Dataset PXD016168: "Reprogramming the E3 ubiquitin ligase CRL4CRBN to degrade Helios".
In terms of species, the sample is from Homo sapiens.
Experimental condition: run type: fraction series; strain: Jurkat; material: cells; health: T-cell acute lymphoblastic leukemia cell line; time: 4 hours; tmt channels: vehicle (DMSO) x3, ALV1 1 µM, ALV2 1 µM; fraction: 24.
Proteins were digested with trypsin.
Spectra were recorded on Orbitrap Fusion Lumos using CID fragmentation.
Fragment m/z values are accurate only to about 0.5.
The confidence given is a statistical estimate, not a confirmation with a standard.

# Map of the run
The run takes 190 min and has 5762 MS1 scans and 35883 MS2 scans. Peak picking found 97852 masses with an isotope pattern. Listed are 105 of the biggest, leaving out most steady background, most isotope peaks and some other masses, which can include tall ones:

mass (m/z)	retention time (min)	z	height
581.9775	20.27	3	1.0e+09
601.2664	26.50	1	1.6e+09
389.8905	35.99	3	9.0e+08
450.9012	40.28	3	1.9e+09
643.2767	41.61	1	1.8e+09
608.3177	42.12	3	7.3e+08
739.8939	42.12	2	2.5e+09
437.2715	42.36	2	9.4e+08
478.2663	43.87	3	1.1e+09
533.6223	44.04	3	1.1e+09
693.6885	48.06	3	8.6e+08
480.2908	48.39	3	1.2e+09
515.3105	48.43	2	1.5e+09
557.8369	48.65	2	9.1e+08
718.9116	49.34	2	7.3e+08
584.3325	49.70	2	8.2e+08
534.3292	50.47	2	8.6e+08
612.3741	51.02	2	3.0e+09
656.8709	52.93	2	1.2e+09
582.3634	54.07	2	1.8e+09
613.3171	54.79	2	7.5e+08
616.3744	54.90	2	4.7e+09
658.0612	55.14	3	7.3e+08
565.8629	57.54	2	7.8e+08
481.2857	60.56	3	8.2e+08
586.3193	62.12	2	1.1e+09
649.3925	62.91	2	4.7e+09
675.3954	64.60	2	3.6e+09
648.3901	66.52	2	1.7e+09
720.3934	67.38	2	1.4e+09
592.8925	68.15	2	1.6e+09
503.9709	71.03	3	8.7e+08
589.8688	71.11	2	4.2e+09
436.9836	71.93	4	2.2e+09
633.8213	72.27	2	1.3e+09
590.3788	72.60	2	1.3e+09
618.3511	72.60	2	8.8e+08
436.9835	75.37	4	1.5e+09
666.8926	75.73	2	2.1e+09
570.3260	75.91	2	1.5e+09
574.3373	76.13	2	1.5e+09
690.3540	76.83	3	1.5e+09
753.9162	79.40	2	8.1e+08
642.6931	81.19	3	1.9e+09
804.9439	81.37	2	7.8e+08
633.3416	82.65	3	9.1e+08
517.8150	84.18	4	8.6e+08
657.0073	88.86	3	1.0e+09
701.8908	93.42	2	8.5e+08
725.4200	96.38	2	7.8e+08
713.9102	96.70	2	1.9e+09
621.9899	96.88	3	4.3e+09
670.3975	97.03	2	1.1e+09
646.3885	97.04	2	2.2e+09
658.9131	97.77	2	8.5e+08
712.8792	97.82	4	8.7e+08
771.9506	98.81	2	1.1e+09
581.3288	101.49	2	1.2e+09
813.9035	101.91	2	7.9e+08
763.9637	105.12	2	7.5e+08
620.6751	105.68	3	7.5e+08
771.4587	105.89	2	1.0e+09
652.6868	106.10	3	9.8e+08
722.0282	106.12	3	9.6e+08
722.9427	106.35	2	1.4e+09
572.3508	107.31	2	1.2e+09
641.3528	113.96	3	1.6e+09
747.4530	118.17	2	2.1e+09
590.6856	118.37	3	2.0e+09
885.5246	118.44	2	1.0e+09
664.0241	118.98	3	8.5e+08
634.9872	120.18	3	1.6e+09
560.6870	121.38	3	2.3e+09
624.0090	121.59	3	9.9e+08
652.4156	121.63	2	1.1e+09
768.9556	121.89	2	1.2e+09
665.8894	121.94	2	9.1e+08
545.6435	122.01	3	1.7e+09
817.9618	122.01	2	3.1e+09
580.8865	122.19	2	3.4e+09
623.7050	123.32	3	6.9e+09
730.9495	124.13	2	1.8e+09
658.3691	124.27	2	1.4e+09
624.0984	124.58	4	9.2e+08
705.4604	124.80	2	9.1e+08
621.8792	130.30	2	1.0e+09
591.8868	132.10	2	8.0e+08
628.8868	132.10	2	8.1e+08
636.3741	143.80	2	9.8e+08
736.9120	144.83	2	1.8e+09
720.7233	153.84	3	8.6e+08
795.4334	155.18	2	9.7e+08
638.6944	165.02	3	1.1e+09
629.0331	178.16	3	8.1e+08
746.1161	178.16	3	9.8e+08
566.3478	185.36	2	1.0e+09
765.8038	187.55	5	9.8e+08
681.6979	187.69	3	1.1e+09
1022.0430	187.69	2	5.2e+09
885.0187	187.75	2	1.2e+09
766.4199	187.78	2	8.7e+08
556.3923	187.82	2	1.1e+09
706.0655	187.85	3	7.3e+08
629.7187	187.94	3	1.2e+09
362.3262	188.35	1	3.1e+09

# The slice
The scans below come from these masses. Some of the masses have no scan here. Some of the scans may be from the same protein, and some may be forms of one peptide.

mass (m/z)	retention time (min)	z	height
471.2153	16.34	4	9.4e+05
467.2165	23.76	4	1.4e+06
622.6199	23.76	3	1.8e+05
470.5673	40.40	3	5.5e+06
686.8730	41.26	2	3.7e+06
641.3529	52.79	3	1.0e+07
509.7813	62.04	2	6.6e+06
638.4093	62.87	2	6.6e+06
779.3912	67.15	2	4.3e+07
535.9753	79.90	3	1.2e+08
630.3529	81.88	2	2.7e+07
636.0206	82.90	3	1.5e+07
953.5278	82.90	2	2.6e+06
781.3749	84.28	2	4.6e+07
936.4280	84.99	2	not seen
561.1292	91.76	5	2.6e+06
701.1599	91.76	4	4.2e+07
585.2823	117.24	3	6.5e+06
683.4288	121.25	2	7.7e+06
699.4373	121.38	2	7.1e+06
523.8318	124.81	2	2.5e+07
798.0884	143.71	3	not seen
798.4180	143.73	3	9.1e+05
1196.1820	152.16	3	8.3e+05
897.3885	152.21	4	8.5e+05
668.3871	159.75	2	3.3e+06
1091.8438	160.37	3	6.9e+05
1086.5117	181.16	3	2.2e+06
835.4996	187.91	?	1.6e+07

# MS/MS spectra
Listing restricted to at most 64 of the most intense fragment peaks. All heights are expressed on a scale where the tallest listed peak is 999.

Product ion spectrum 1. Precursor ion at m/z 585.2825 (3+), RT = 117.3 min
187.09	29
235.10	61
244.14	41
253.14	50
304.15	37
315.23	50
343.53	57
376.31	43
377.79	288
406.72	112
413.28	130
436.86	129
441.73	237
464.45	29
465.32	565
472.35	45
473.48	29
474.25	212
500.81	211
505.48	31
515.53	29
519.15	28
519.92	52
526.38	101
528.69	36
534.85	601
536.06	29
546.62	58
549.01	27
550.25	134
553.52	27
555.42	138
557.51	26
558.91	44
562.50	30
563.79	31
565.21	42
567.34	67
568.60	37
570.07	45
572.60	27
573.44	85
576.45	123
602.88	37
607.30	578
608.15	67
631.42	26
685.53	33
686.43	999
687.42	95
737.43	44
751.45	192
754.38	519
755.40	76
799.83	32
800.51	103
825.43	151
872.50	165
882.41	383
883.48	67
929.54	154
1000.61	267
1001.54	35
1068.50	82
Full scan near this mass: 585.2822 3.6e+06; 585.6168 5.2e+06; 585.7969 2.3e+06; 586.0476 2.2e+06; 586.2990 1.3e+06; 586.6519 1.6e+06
Proposed peptide: [TMT6plex]-EDLVWGAFGC[Carbamidomethyl]HPH, 0.99
Protein: 3'-5' RNA nuclease TATDN2 (TATDN2, Q93075)
Peak identities:
ion	m/z
y2	253.14
y5^2	304.15
y6^2	377.79
y7^2	413.28
b5^2	436.86
y8^2	441.73
b6^2	465.32
b2	474.25
b7^2	500.81
y9^2	534.85
y4	550.25
b9^2	602.88
y5	607.30
y5+i	608.15
b4	686.43
b4+i	687.42
b11^2	751.45
y6	754.38
y6+i	755.40
b12^2	799.83
y7	825.43
b5	872.50
y8	882.41
y8+i	883.48
b6	929.54
b7	1000.61
b7+i	1001.54
y9	1068.50

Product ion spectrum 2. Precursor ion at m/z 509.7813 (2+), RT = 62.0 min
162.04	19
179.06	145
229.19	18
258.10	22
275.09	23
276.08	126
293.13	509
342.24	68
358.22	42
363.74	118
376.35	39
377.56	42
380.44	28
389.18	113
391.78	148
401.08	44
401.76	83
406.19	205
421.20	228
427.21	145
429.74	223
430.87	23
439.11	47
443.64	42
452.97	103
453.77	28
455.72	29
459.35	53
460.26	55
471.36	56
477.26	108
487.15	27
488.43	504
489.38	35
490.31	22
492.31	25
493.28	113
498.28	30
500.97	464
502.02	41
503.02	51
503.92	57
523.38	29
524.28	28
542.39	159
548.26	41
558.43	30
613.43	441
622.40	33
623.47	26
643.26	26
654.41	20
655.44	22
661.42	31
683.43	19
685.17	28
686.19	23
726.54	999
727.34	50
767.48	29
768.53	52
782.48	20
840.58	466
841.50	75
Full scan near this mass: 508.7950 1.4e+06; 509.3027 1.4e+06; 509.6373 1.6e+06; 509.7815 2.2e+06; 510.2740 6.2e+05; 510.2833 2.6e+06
Proposed peptide: [TMT6plex]-QLAALNC[Carbamidomethyl], 0.99
Protein: Nuclear pore complex protein Nup50 (NUP50, Q9UKX7)
Peak identities:
ion	m/z
y1	179.06
y2-H2O	275.09
y2-NH3	276.08
y2	293.13
b1	358.22
y3-NH3	389.18
y3	406.19
y4-NH3	460.26
b2	471.36
y4	477.26
p-H2O^2	500.97
b3	542.39
y5	548.26
b4	613.43
y6	661.42
b5	726.54
b6	840.58
b6+i	841.50

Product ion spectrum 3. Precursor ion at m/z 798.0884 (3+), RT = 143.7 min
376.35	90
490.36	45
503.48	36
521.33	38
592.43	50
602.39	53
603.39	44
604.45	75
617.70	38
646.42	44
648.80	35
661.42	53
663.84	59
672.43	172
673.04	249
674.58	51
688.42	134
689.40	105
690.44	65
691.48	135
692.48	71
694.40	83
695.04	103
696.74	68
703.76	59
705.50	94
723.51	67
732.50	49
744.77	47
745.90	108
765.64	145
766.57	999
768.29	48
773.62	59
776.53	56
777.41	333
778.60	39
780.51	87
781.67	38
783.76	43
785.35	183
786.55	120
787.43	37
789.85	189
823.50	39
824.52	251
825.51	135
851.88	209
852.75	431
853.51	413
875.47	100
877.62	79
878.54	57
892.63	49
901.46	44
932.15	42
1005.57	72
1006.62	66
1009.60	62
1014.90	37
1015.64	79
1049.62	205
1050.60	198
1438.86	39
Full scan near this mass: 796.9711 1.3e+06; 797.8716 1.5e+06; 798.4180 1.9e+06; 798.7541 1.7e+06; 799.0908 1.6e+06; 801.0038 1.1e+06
Proposed peptide: [TMT6plex]-STGWYPQPQIQWSNNK[TMT6plex], 0.98
Protein: Butyrophilin subfamily 3 member A1 (BTN3A1, O00481)
Peak identities:
ion	m/z
y1	376.35
y2	490.36
y6^2	503.48
y3	604.45
b4	661.42
y9^2	672.43
y4	691.48
y4+i	692.48
b10^2	694.40
y11^2	785.35
b5	824.52
b5+i	825.51
b12^2	851.88
y5	877.62
y5+i	878.54
y6	1005.57
b7	1049.62

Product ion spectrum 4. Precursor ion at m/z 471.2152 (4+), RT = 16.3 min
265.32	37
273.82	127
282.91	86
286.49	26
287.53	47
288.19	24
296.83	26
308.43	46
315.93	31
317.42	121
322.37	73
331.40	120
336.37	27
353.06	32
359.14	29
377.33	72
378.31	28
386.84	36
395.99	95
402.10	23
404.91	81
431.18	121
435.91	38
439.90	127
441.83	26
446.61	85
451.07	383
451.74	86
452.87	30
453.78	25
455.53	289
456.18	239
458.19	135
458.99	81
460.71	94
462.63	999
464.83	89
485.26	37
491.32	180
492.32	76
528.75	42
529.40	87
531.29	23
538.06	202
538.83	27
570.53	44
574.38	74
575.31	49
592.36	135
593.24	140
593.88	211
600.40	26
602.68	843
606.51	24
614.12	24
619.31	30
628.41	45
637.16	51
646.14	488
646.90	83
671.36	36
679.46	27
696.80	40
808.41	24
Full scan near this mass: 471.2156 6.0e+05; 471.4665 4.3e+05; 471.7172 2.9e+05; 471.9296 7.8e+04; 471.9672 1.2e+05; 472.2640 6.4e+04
Proposed peptide: [TMT6plex]-FNTSEEHHADM[Oxidation]YR, 0.99
Protein: 52 kDa repressor of the inhibitor of the protein kinase (THAP12, O43422)
Peak identities:
ion	m/z
b1	377.33
y10^3	431.18
y3	485.26
b2	491.32
b2+i	492.32
y8^2 or b7^2	538.06
b3	592.36
y9^2	602.68
y10^2	646.14
y5	671.36
b4	679.46

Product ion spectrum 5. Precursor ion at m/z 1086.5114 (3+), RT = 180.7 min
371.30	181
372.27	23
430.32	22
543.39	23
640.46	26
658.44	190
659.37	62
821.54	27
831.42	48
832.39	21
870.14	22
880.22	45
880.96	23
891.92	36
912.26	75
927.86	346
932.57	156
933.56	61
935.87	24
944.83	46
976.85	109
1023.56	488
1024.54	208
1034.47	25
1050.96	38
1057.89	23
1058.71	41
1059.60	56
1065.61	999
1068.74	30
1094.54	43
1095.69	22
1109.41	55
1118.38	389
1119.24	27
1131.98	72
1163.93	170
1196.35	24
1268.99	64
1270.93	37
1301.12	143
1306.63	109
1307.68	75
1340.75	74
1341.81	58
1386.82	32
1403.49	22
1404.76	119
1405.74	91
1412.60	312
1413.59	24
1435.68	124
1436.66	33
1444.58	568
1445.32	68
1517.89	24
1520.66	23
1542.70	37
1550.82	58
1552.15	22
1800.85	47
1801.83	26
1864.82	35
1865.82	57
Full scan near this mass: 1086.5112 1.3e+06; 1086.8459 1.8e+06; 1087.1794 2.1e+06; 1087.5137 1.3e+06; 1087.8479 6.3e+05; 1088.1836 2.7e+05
Proposed peptide: [TMT6plex]-AEIDYSDAPDEFRDPLM[Oxidation]DTLMTDPVR, 0.99
Protein: Ubiquitin conjugation factor E4 B (UBE4B, O95155)
Peak identities:
ion	m/z
y3	371.30
y3+i	372.27
b2	430.32
b3	543.39
b4-H2O	640.46
b4	658.44
b4+i	659.37
b5	821.54
y7	831.42
y7+i	832.39
b13^2	870.14
y15^2	912.26
b14^2	927.86
y8	932.57
y8+i	933.56
y16^2	976.85
b7	1023.56
b7+i	1024.54
b8	1094.54
b8+i	1095.69
y19^2	1118.38
b18^2	1163.93
b10	1306.63
y12	1404.76
y12+i	1405.74
b11	1435.68
b11+i	1436.66
b23^2	1444.58

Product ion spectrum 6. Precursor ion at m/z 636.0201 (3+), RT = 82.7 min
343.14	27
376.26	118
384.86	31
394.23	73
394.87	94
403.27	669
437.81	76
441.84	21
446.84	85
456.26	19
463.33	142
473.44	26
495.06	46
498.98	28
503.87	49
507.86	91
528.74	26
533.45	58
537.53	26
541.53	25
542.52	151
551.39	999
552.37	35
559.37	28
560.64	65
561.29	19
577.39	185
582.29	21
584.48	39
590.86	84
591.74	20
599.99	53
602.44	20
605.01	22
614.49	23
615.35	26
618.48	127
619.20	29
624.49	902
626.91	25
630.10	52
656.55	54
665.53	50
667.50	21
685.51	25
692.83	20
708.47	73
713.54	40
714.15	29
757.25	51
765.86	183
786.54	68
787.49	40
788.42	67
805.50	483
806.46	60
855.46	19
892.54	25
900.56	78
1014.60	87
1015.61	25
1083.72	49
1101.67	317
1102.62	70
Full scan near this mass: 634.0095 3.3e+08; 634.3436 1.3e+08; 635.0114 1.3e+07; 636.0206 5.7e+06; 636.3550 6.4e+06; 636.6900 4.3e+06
Proposed peptide: [TMT6plex]-LLQTTNNSPMNSK[TMT6plex], 0.99
Protein: GTP-binding protein 1 (GTPBP1, O00178)
Peak identities:
ion	m/z
y1	376.26
y5^2	403.27
y6^2	446.84
y2	463.33
y7^2	503.87
b7^2	507.86
b8-H2O^2	542.52
b8^2	551.39
y3-H2O	559.37
y3	577.39
b3	584.48
b9-H2O^2	590.86
b4-H2O	667.50
b4	685.51
y4	708.47
b12^2	765.86
b5	786.54
y5-NH3	788.42
y5	805.50
y5+i	806.46
y6	892.54
b6	900.56
b7	1014.60
b7+i	1015.61
b8	1101.67

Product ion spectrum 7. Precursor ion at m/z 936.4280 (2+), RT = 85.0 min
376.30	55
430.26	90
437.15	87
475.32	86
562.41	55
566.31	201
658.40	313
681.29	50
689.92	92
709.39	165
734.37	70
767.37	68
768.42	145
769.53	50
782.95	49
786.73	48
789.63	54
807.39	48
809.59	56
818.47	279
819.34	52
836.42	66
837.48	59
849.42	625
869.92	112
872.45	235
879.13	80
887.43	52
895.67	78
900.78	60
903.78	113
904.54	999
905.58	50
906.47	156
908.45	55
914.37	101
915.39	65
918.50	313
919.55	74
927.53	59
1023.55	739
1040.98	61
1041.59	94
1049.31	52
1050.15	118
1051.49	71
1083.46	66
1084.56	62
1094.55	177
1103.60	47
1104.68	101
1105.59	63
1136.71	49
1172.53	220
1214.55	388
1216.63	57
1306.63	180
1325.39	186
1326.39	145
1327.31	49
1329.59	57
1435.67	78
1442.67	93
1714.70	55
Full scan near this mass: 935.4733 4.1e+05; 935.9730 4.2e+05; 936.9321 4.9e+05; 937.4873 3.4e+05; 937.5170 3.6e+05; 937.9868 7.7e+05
Compared with scan 5, the neutral mass is about 1385.67 Da lighter. Shared peaks include that scan's b2, b4, b7, b8, b10, b11 and b13^2.
Proposed peptide: [TMT6plex]-AEIDYSDAPDEFRD, 0.99
Protein: Ubiquitin conjugation factor E4 B (UBE4B, O95155)
Peak identities:
ion	m/z
b2	430.26
y3	437.15
y4	566.31
b4	658.40
y5	681.29
y7	849.42
b13^2	869.92
b6	908.45
p-H2O^2	927.53
b7	1023.55
y9	1051.49
b8	1094.55
y10	1214.55
b10	1306.63
y11	1329.59
b11	1435.67
y12	1442.67

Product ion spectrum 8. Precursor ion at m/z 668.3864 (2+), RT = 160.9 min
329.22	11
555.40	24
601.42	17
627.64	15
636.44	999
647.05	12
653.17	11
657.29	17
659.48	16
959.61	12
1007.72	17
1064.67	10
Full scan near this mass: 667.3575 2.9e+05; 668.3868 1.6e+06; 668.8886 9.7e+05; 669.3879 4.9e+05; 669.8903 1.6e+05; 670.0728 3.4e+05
Proposed peptide: [TMT6plex]-M[Oxidation]FLNLLSPR, 0.90
Protein: GTP-binding protein 1 (GTPBP1, O00178)
Peak identities:
ion	m/z
b7	1064.67

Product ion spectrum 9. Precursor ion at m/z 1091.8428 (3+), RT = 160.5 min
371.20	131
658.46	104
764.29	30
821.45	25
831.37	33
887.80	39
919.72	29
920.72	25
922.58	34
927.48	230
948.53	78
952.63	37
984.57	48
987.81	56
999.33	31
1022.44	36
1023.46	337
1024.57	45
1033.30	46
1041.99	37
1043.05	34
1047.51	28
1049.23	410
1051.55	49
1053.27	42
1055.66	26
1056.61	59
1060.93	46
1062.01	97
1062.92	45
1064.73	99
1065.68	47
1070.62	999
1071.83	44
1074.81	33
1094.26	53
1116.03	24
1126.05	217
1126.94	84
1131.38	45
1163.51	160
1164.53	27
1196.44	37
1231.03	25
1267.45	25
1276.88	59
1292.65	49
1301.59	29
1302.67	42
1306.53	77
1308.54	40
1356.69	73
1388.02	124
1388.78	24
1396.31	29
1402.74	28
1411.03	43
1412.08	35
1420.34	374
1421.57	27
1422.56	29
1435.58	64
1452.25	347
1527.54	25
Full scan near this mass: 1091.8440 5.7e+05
Compared with scan 5, this peptide measures about 15.99 Da heavier. Shared peaks include that scan's b4, b5, b7, b11, b14^2 and y3. Moved by the same mass, divided by the ion's charge: scan 5's b23^2 to 1452.25, y8 to 948.53, y12 to 1420.34, y16^2 to 984.57, y19^2 to 1126.05.
Proposed peptide: [TMT6plex]-AEIDYSDAPDEFRDPLM[Oxidation]DTLM[Oxidation]TDPVR, 0.90
Protein: Ubiquitin conjugation factor E4 B (UBE4B, O95155)
Peak identities:
ion	m/z
y3	371.20
b4	658.46
b5	821.45
b14^2	927.48
y8	948.53
y16^2	984.57
b7	1023.46
b7+i	1024.57
y17^2	1041.99
y19^2	1126.05
b18^2 or a9	1163.51
y22^2	1308.54
y12	1420.34
y24^2	1422.56
b11	1435.58
b23^2	1452.25

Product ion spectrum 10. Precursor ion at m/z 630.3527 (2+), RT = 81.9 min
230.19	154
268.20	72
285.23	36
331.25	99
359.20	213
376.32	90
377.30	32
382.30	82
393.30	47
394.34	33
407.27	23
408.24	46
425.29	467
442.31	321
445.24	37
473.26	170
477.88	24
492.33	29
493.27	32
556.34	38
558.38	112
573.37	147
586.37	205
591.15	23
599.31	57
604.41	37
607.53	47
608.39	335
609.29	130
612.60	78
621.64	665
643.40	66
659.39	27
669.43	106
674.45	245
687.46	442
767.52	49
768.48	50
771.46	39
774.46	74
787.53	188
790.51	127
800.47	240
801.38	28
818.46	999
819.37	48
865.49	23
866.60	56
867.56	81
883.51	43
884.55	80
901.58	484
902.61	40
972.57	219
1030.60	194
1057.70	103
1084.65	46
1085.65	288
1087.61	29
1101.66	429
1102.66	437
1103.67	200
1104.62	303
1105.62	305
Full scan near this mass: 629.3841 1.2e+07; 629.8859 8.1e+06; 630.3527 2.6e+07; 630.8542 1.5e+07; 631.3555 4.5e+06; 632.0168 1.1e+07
Proposed peptide: [TMT6plex]-ENLTMPGLR, 0.99
Protein: Trafficking protein particle complex subunit 12 (TRAPPC12, Q8WVT3)
Peak identities:
ion	m/z
a1	331.25
b1	359.20
y4-NH3	425.29
y4	442.31
a2	445.24
b2	473.26
y5-NH3	556.34
a3	558.38
y5	573.37
b3	586.37
p-H2O^2	621.64
b4-H2O	669.43
y6	674.45
b4	687.46
y7	787.53
a5	790.51
b5-H2O	800.47
b5	818.46
b5+i	819.37
y8-H2O	883.51
y8-NH3	884.55
y8	901.58
y8+i	902.61
b7	972.57
b8	1085.65

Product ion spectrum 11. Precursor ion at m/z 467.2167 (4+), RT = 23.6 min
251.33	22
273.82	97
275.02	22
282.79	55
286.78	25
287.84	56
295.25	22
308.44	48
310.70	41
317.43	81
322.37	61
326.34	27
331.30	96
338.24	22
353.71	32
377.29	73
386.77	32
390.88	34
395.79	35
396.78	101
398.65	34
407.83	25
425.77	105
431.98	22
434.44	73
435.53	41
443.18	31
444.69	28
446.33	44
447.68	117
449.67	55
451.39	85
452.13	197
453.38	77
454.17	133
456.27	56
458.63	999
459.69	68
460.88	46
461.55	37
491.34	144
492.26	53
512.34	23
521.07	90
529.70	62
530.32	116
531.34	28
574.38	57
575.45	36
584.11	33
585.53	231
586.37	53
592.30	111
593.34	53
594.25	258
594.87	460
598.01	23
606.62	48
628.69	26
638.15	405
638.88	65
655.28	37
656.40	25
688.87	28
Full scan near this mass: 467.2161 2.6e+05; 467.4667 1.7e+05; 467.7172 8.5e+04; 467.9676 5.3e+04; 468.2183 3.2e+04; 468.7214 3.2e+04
Relative to scan 4, the neutral mass is about 15.99 Da lighter. Shared peaks include scan 4's b1, b2 and b3. Moved by the same mass, divided by the ion's charge: that scan's y5 to 655.28, y9^2 to 594.25, y10^2 to 638.15, y10^3 to 425.77.
Proposed peptide: [TMT6plex]-FNTSEEHHADMYR, 0.99
Protein: 52 kDa repressor of the inhibitor of the protein kinase (THAP12, O43422)
Peak identities:
ion	m/z
y2	338.24
b1	377.29
y6^2 or y9^3	396.78
y10^3	425.77
b2	491.34
b2+i	492.26
y9-H2O^2	585.53
b3	592.30
b3+i	593.34
y9^2	594.25
y10^2	638.15
y5	655.28

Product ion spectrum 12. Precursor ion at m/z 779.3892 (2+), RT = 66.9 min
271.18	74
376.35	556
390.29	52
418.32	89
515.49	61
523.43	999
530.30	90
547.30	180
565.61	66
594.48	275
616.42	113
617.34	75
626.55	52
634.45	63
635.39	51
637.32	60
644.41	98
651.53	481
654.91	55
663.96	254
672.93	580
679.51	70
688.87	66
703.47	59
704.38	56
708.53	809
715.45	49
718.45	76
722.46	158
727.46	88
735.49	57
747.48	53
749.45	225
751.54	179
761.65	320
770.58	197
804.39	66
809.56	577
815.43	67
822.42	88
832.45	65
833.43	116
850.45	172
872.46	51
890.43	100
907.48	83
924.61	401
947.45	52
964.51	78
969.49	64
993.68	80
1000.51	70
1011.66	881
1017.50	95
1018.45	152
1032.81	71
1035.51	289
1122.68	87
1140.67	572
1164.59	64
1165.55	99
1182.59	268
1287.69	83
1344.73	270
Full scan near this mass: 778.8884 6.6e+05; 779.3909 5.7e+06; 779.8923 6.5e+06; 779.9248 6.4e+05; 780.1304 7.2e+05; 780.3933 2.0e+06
Proposed peptide: NVGFESDTGGAFK[TMT6plex], 0.99
Protein: Nuclear pore complex protein Nup50 (NUP50, Q9UKX7)
Peak identities:
ion	m/z
b3	271.18
y1	376.35
a4	390.29
b4	418.32
y2	523.43
b5-NH3	530.30
b5	547.30
y3	594.48
b6-H2O	616.42
y10^2	644.41
y4	651.53
y11-H2O^2	663.96
y11^2	672.93
y5	708.53
y12^2	722.46
b7	749.45
p-H2O^2	770.58
y6	809.56
a8	822.42
b8-H2O	832.45
b8-NH3	833.43
b8	850.45
b9-NH3	890.43
b9	907.48
y7	924.61
b10-NH3	947.45
b10	964.51
y8-H2O	993.68
y8	1011.66
b11-H2O	1017.50
b11-NH3	1018.45
b11	1035.51
y9-H2O	1122.68
y9	1140.67
b12-H2O	1164.59
b12-NH3	1165.55
b12	1182.59
y10	1287.69
y11	1344.73

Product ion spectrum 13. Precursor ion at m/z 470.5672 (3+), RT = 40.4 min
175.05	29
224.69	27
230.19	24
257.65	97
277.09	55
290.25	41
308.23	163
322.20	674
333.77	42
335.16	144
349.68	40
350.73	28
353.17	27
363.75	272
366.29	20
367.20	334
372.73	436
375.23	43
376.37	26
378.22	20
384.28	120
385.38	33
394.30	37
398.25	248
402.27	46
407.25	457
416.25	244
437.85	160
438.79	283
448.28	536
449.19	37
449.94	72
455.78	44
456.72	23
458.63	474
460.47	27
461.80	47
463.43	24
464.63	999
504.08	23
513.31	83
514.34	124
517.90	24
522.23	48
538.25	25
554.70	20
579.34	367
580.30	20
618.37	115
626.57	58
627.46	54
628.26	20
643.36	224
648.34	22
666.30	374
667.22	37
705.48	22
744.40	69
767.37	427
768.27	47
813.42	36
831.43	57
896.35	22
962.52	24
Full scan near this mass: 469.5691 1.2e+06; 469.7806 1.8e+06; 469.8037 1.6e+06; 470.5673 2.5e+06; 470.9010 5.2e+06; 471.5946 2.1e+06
Proposed peptide: [TMT6plex]-HFETSMIC[Carbamidomethyl]R, 0.99
Protein: 52 kDa repressor of the inhibitor of the protein kinase (THAP12, O43422)
Peak identities:
ion	m/z
y1	175.05
b2^2	257.65
y4^2	290.25
b3^2	322.20
y5^2	333.77
y2	335.16
b4-H2O^2	363.75
b1	367.20
b4^2	372.73
y6^2	384.28
b5-H2O^2	407.25
b5^2	416.25
y3	448.28
y3+i	449.19
p-H2O^3	464.63
y8-H2O^2	513.31
b2	514.34
y8^2	522.23
b7^2	538.25
y4	579.34
y4+i	580.30
b8^2	618.37
b3	643.36
y5-H2O	648.34
y5	666.30
y5+i	667.22
b4	744.40
y6	767.37
y6+i	768.27
b5-H2O	813.42
b5	831.43
y7	896.35
b6	962.52

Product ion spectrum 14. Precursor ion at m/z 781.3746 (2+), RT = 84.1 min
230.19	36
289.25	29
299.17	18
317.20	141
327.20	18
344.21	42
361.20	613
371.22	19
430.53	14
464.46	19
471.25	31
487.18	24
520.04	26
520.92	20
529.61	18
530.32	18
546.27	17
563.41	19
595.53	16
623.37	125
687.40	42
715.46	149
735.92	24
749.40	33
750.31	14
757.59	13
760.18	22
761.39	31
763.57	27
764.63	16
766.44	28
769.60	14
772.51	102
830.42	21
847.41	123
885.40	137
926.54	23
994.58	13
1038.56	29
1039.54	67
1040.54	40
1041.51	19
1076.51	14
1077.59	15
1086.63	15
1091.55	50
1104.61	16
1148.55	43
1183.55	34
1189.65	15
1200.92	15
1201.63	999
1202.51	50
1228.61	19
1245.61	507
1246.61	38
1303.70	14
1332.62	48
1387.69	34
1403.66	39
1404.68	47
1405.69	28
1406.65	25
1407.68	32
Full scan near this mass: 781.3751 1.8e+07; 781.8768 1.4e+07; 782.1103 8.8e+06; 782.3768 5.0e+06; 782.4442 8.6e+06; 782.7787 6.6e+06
Proposed peptide: [TMT6plex]-SPGPFPNC[Carbamidomethyl]DWR, 0.99
Protein: Mediator of RNA polymerase II transcription subunit 23 (MED23, Q9ULK4)
Peak identities:
ion	m/z
a1	289.25
b1	317.20
y2-NH3	344.21
y2	361.20
b3	471.25
y10^2	623.37
a5	687.40
b5	715.46
p-H2O^2	772.51
y6-NH3	830.42
y6	847.41
b7	926.54
y8	1091.55
y9	1148.55
b9-H2O	1183.55
b9	1201.63
b9+i	1202.51
y10	1245.61
y10+i	1246.61
b10	1387.69

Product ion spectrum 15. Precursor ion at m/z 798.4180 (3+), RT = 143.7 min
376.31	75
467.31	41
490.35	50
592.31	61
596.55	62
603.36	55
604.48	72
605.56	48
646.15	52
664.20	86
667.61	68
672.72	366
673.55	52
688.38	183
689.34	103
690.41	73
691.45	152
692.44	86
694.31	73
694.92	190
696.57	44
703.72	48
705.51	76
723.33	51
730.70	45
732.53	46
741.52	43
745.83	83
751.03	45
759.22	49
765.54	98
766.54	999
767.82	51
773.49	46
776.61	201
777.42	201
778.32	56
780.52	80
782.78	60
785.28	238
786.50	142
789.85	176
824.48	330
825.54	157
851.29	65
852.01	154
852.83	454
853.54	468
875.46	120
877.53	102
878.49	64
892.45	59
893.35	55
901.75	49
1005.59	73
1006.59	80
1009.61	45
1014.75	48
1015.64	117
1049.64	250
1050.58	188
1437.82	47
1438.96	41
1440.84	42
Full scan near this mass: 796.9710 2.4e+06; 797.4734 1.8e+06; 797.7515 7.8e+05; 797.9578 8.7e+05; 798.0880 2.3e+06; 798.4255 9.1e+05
Proposed peptide: [TMT6plex]-STGWYPQPQ[Deamidated]IQWSNNK[TMT6plex], 0.40; or [TMT6plex]-STGWYPQ[Deamidated]PQIQWSNNK[TMT6plex], 0.30; or [TMT6plex]-STGWYPQPQIQ[Deamidated]WSNNK[TMT6plex], 0.20
Localization is not certain.
Protein: Butyrophilin subfamily 3 member A1 (BTN3A1, O00481)
Peak identities, taking the likeliest candidate:
ion	m/z
y1	376.31
y2	490.35
y3	604.48
y9^2	672.72
y4	691.45
y4+i	692.44
b10^2	694.92
b11^2	759.22
y11-H2O^2	776.61
y11^2	785.28
b5	824.48
b5+i	825.54
b12^2	852.01
y5	877.53
y5+i	878.49
y6	1005.59
b15^2	1009.61
b7	1049.64
b7+i	1050.58

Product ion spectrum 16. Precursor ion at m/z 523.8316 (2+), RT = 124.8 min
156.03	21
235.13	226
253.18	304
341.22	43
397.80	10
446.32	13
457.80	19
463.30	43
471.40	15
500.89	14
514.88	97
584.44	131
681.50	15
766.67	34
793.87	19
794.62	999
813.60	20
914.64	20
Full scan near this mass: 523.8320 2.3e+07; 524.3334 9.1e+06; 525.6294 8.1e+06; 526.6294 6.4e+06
Proposed peptide: [TMT6plex]-LQIPIPH, 0.99
Protein: Mediator of RNA polymerase II transcription subunit 23 (MED23, Q9ULK4)
Peak identities:
ion	m/z
y1	156.03
y2-H2O	235.13
y2	253.18
y4	463.30
b2	471.40
p-H2O^2	514.88
b3	584.44
b4	681.50
a5	766.67
b5	794.62

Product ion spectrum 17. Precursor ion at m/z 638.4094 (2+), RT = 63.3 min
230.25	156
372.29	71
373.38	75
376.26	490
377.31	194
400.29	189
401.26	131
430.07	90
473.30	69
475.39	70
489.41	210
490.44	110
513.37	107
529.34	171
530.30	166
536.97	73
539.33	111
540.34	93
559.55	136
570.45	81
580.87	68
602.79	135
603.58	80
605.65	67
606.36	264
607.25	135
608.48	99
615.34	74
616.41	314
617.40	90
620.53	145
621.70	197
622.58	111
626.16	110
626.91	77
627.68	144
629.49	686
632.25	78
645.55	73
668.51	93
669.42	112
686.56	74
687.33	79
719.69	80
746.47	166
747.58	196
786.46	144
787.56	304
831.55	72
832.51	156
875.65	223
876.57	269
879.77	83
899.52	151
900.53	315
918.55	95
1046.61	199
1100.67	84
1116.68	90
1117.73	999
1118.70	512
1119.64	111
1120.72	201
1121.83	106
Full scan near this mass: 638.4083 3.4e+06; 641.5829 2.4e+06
Proposed peptide: [TMT6plex]-M[Oxidation]LPLSIK[TMT6plex], 0.85; or anything else, 0.15
Protein: Zinc transporter 7 (SLC30A7, Q8NEW0)
Peak identities:
ion	m/z
y1	376.26
b2-NH3	473.30
y2	489.41
p-H2O^2	629.49
y5	786.46
b5	787.56
y6	899.52
b6	900.53

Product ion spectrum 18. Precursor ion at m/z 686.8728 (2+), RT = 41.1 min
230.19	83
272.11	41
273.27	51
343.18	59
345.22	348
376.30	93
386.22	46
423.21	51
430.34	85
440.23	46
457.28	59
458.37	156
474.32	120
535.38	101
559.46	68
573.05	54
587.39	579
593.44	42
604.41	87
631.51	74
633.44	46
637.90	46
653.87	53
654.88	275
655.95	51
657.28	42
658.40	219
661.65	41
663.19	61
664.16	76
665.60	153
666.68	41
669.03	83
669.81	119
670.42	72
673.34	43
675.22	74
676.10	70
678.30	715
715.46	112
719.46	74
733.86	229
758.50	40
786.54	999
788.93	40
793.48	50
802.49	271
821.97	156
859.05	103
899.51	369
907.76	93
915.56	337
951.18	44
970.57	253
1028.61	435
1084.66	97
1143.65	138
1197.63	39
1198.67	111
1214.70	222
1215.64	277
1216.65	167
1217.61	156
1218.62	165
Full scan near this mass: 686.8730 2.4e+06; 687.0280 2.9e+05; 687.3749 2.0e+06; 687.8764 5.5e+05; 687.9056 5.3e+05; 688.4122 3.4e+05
Proposed peptide: [TMT6plex]-DIEAQIANNR, 0.99
Protein: Zinc finger CCHC domain-containing protein 7 (ZCCHC7, Q8N3Z6)
Peak identities:
ion	m/z
y2-NH3	272.11
b1	345.22
y3-NH3	386.22
a2	430.34
b2-H2O	440.23
y4-NH3	457.28
b2	458.37
y4	474.32
a3	559.46
y5 or b3	587.39
b4	658.40
p-H2O^2	678.30
y6	715.46
a5	758.50
y7	786.54
b6	899.51
y8	915.56
b7	970.57
y9	1028.61
b8	1084.66
b9	1198.67

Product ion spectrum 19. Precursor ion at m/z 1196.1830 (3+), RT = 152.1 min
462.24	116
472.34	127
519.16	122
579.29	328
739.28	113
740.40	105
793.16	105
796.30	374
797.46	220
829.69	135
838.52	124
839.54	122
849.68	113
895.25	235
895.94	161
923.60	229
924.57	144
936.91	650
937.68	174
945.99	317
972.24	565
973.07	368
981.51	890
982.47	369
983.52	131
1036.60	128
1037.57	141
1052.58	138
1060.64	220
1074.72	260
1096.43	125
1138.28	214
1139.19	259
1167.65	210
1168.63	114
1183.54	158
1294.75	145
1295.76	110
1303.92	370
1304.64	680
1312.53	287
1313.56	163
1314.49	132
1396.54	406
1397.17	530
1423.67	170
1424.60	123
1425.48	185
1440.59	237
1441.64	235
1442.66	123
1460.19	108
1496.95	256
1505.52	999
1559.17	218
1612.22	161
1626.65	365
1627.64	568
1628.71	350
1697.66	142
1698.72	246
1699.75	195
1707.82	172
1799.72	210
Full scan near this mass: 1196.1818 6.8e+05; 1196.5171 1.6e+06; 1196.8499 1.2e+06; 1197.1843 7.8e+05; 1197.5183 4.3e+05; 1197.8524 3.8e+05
Proposed peptide: [TMT6plex]-IEPC[Carbamidomethyl]GHLMC[Carbamidomethyl]TSC[Carbamidomethyl]LTAWQESDGQGC[Carbamidomethyl]PFC[Carbamidomethyl]R, 0.99
Protein: E3 ubiquitin-protein ligase CBL-B (CBLB, Q13191)
Peak identities:
ion	m/z
b6^2	462.24
b2	472.34
y4	579.29
y5	739.28
y6	796.30
y6+i	797.46
b12^2	838.52
y14^2	849.68
b13^2	895.25
b6	923.60
b6+i	924.57
b15-H2O^2	972.24
y8	981.51
y8+i	982.47
b7 or y17^2	1036.60
y9	1096.43
b17^2	1138.28
b8	1167.65
b8+i	1168.63
y10	1183.54
b20-H2O^2	1294.75
b20^2	1303.92
y11	1312.53
y11+i	1313.56
b22^2	1396.54
y12	1440.59
y12+i	1441.64
y13	1626.65
y14	1697.66

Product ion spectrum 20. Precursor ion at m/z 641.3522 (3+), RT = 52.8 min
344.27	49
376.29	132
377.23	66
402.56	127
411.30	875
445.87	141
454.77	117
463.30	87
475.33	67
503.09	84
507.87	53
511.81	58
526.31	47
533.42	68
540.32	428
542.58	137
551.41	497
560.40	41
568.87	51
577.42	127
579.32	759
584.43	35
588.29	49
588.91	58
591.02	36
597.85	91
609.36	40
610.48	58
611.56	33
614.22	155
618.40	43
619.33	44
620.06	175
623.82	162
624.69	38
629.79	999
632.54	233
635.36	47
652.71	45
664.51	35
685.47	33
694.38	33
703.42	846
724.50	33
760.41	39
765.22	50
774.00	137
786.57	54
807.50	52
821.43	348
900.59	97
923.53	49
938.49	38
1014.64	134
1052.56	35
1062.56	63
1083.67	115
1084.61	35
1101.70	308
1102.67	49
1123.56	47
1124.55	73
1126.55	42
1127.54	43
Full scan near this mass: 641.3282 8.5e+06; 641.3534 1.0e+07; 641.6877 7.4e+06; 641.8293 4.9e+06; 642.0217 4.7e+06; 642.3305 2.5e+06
Relative to scan 6, the neutral mass is about 16.00 Da heavier. Shared peaks include that scan's b6, b7, b7^2, b8, b8^2, y1, y2 and y3. Shifted by that mass, divided by the ion's charge: that scan's b12^2 to 774.00, y4 to 724.50, y5 to 821.43, y5^2 to 411.30, y6^2 to 454.77.
Proposed peptide: [TMT6plex]-LLQTTNNSPM[Oxidation]NSK[TMT6plex], 0.99
Protein: GTP-binding protein 1 (GTPBP1, O00178)
Peak identities:
ion	m/z
y1	376.29
y5^2	411.30
y6-H2O^2	445.87
y6^2	454.77
y2	463.30
b7^2	507.87
y7^2	511.81
b8-H2O^2	542.58
b8^2	551.41
y8^2	568.87
y3	577.42
b3	584.43
y9^2	619.33
b4	685.47
y4	724.50
b12^2	774.00
b5	786.57
y5	821.43
b6	900.59
b7	1014.64
b8-H2O	1083.67
b8	1101.70
b8+i	1102.67

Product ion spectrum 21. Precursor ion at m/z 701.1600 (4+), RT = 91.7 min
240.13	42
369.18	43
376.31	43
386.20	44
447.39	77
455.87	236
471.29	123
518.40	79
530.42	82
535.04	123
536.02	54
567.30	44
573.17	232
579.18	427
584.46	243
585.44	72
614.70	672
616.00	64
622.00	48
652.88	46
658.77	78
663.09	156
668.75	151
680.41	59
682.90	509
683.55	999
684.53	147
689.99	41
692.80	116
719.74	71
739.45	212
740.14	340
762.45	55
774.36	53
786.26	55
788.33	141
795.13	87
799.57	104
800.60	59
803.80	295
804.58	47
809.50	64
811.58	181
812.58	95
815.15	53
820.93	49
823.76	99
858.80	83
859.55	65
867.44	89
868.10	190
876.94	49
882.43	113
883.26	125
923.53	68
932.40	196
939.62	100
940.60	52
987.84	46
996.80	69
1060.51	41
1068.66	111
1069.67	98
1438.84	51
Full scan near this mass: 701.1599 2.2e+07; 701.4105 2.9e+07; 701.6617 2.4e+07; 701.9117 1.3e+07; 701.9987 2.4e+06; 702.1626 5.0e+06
Proposed peptide: [TMT6plex]-LQIVQQEQQLHASNRPALAAK[TMT6plex], 0.99
Protein: mRNA-decapping enzyme 1B (DCP1B, Q8IZD4)
Peak identities:
ion	m/z
y1	376.31
y2	447.39
y11^3	455.87
b2	471.29
y3	518.40
b7^2	535.04
b3	584.46
b3+i	585.44
y10^2	614.70
b15^3	668.75
y11^2	682.90
b4	683.55
y12^2	739.45
b11^2	788.33
y6	799.57
y6+i	800.60
y13^2	803.80
b5	811.58
b5+i	812.58
b12^2	823.76
y14^2 or b13^2	867.44
y15^2	932.40
b6	939.62
b6+i	940.60
b7	1068.66
y8	1069.67

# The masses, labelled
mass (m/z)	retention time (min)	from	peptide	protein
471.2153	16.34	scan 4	[TMT6plex]-FNTSEEHHADM[Oxidation]YR	THAP12
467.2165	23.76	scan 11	[TMT6plex]-FNTSEEHHADMYR	THAP12
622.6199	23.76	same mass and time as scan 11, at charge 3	[TMT6plex]-FNTSEEHHADMYR	THAP12
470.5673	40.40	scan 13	[TMT6plex]-HFETSMIC[Carbamidomethyl]R	THAP12
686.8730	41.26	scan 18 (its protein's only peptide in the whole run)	[TMT6plex]-DIEAQIANNR	ZCCHC7 (rests on one peptide)
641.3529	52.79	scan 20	[TMT6plex]-LLQTTNNSPM[Oxidation]NSK[TMT6plex]	GTPBP1
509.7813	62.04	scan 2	[TMT6plex]-QLAALNC[Carbamidomethyl]	NUP50
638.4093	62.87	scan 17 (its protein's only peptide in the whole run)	[TMT6plex]-M[Oxidation]LPLSIK[TMT6plex]	SLC30A7 (rests on one peptide)
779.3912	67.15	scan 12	NVGFESDTGGAFK[TMT6plex]	NUP50
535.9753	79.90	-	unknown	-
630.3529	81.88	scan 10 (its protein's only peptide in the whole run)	[TMT6plex]-ENLTMPGLR	TRAPPC12 (rests on one peptide)
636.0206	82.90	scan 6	[TMT6plex]-LLQTTNNSPMNSK[TMT6plex]	GTPBP1
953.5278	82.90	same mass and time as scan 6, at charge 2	[TMT6plex]-LLQTTNNSPMNSK[TMT6plex]	GTPBP1
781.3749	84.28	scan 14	[TMT6plex]-SPGPFPNC[Carbamidomethyl]DWR	MED23
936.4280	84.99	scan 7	[TMT6plex]-AEIDYSDAPDEFRD	UBE4B
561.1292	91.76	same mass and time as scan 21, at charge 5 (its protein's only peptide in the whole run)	[TMT6plex]-LQIVQQEQQLHASNRPALAAK[TMT6plex]	DCP1B (rests on one peptide)
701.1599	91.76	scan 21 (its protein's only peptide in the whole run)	[TMT6plex]-LQIVQQEQQLHASNRPALAAK[TMT6plex]	DCP1B (rests on one peptide)
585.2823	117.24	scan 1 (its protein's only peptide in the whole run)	[TMT6plex]-EDLVWGAFGC[Carbamidomethyl]HPH	TATDN2 (rests on one peptide)
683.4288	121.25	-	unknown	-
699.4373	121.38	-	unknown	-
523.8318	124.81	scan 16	[TMT6plex]-LQIPIPH	MED23
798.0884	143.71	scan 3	[TMT6plex]-STGWYPQPQIQWSNNK[TMT6plex]	BTN3A1
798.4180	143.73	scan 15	[TMT6plex]-STGWYPQPQ[Deamidated]IQWSNNK[TMT6plex] (site uncertain)	BTN3A1
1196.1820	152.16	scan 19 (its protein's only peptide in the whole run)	[TMT6plex]-IEPC[Carbamidomethyl]GHLMC[Carbamidomethyl]TSC[Carbamidomethyl]LTAWQESDGQGC[Carbamidomethyl]PFC[Carbamidomethyl]R	CBLB (rests on one peptide)
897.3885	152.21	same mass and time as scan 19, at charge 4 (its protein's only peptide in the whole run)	[TMT6plex]-IEPC[Carbamidomethyl]GHLMC[Carbamidomethyl]TSC[Carbamidomethyl]LTAWQESDGQGC[Carbamidomethyl]PFC[Carbamidomethyl]R	CBLB (rests on one peptide)
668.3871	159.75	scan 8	[TMT6plex]-M[Oxidation]FLNLLSPR	GTPBP1
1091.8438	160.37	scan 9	[TMT6plex]-AEIDYSDAPDEFRDPLM[Oxidation]DTLM[Oxidation]TDPVR	UBE4B
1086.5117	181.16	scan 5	[TMT6plex]-AEIDYSDAPDEFRDPLM[Oxidation]DTLMTDPVR	UBE4B
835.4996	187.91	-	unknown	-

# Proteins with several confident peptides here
- Scans 2 and 12: 2 peptides of Nuclear pore complex protein Nup50 (NUP50, Q9UKX7). These scans cover residues 47-59 and 159-165 of its 468 residues.
- Scans 4, 11 and 13: 2 peptides of 52 kDa repressor of the inhibitor of the protein kinase (THAP12, O43422). These scans cover residues 61-69 and 617-629 of its 761 residues.
- Scans 5, 7 and 9: 2 peptides of Ubiquitin conjugation factor E4 B (UBE4B, O95155). These scans cover residues 1221-1246 of its 1302 residues.
- Scans 6, 8 and 20: 2 peptides of GTP-binding protein 1 (GTPBP1, O00178). These scans cover residues 378-386 and 573-585 of its 669 residues.
- Scans 14 and 16: 2 peptides of Mediator of RNA polymerase II transcription subunit 23 (MED23, Q9ULK4). These scans cover residues 443-449 and 1083-1093 of its 1368 residues.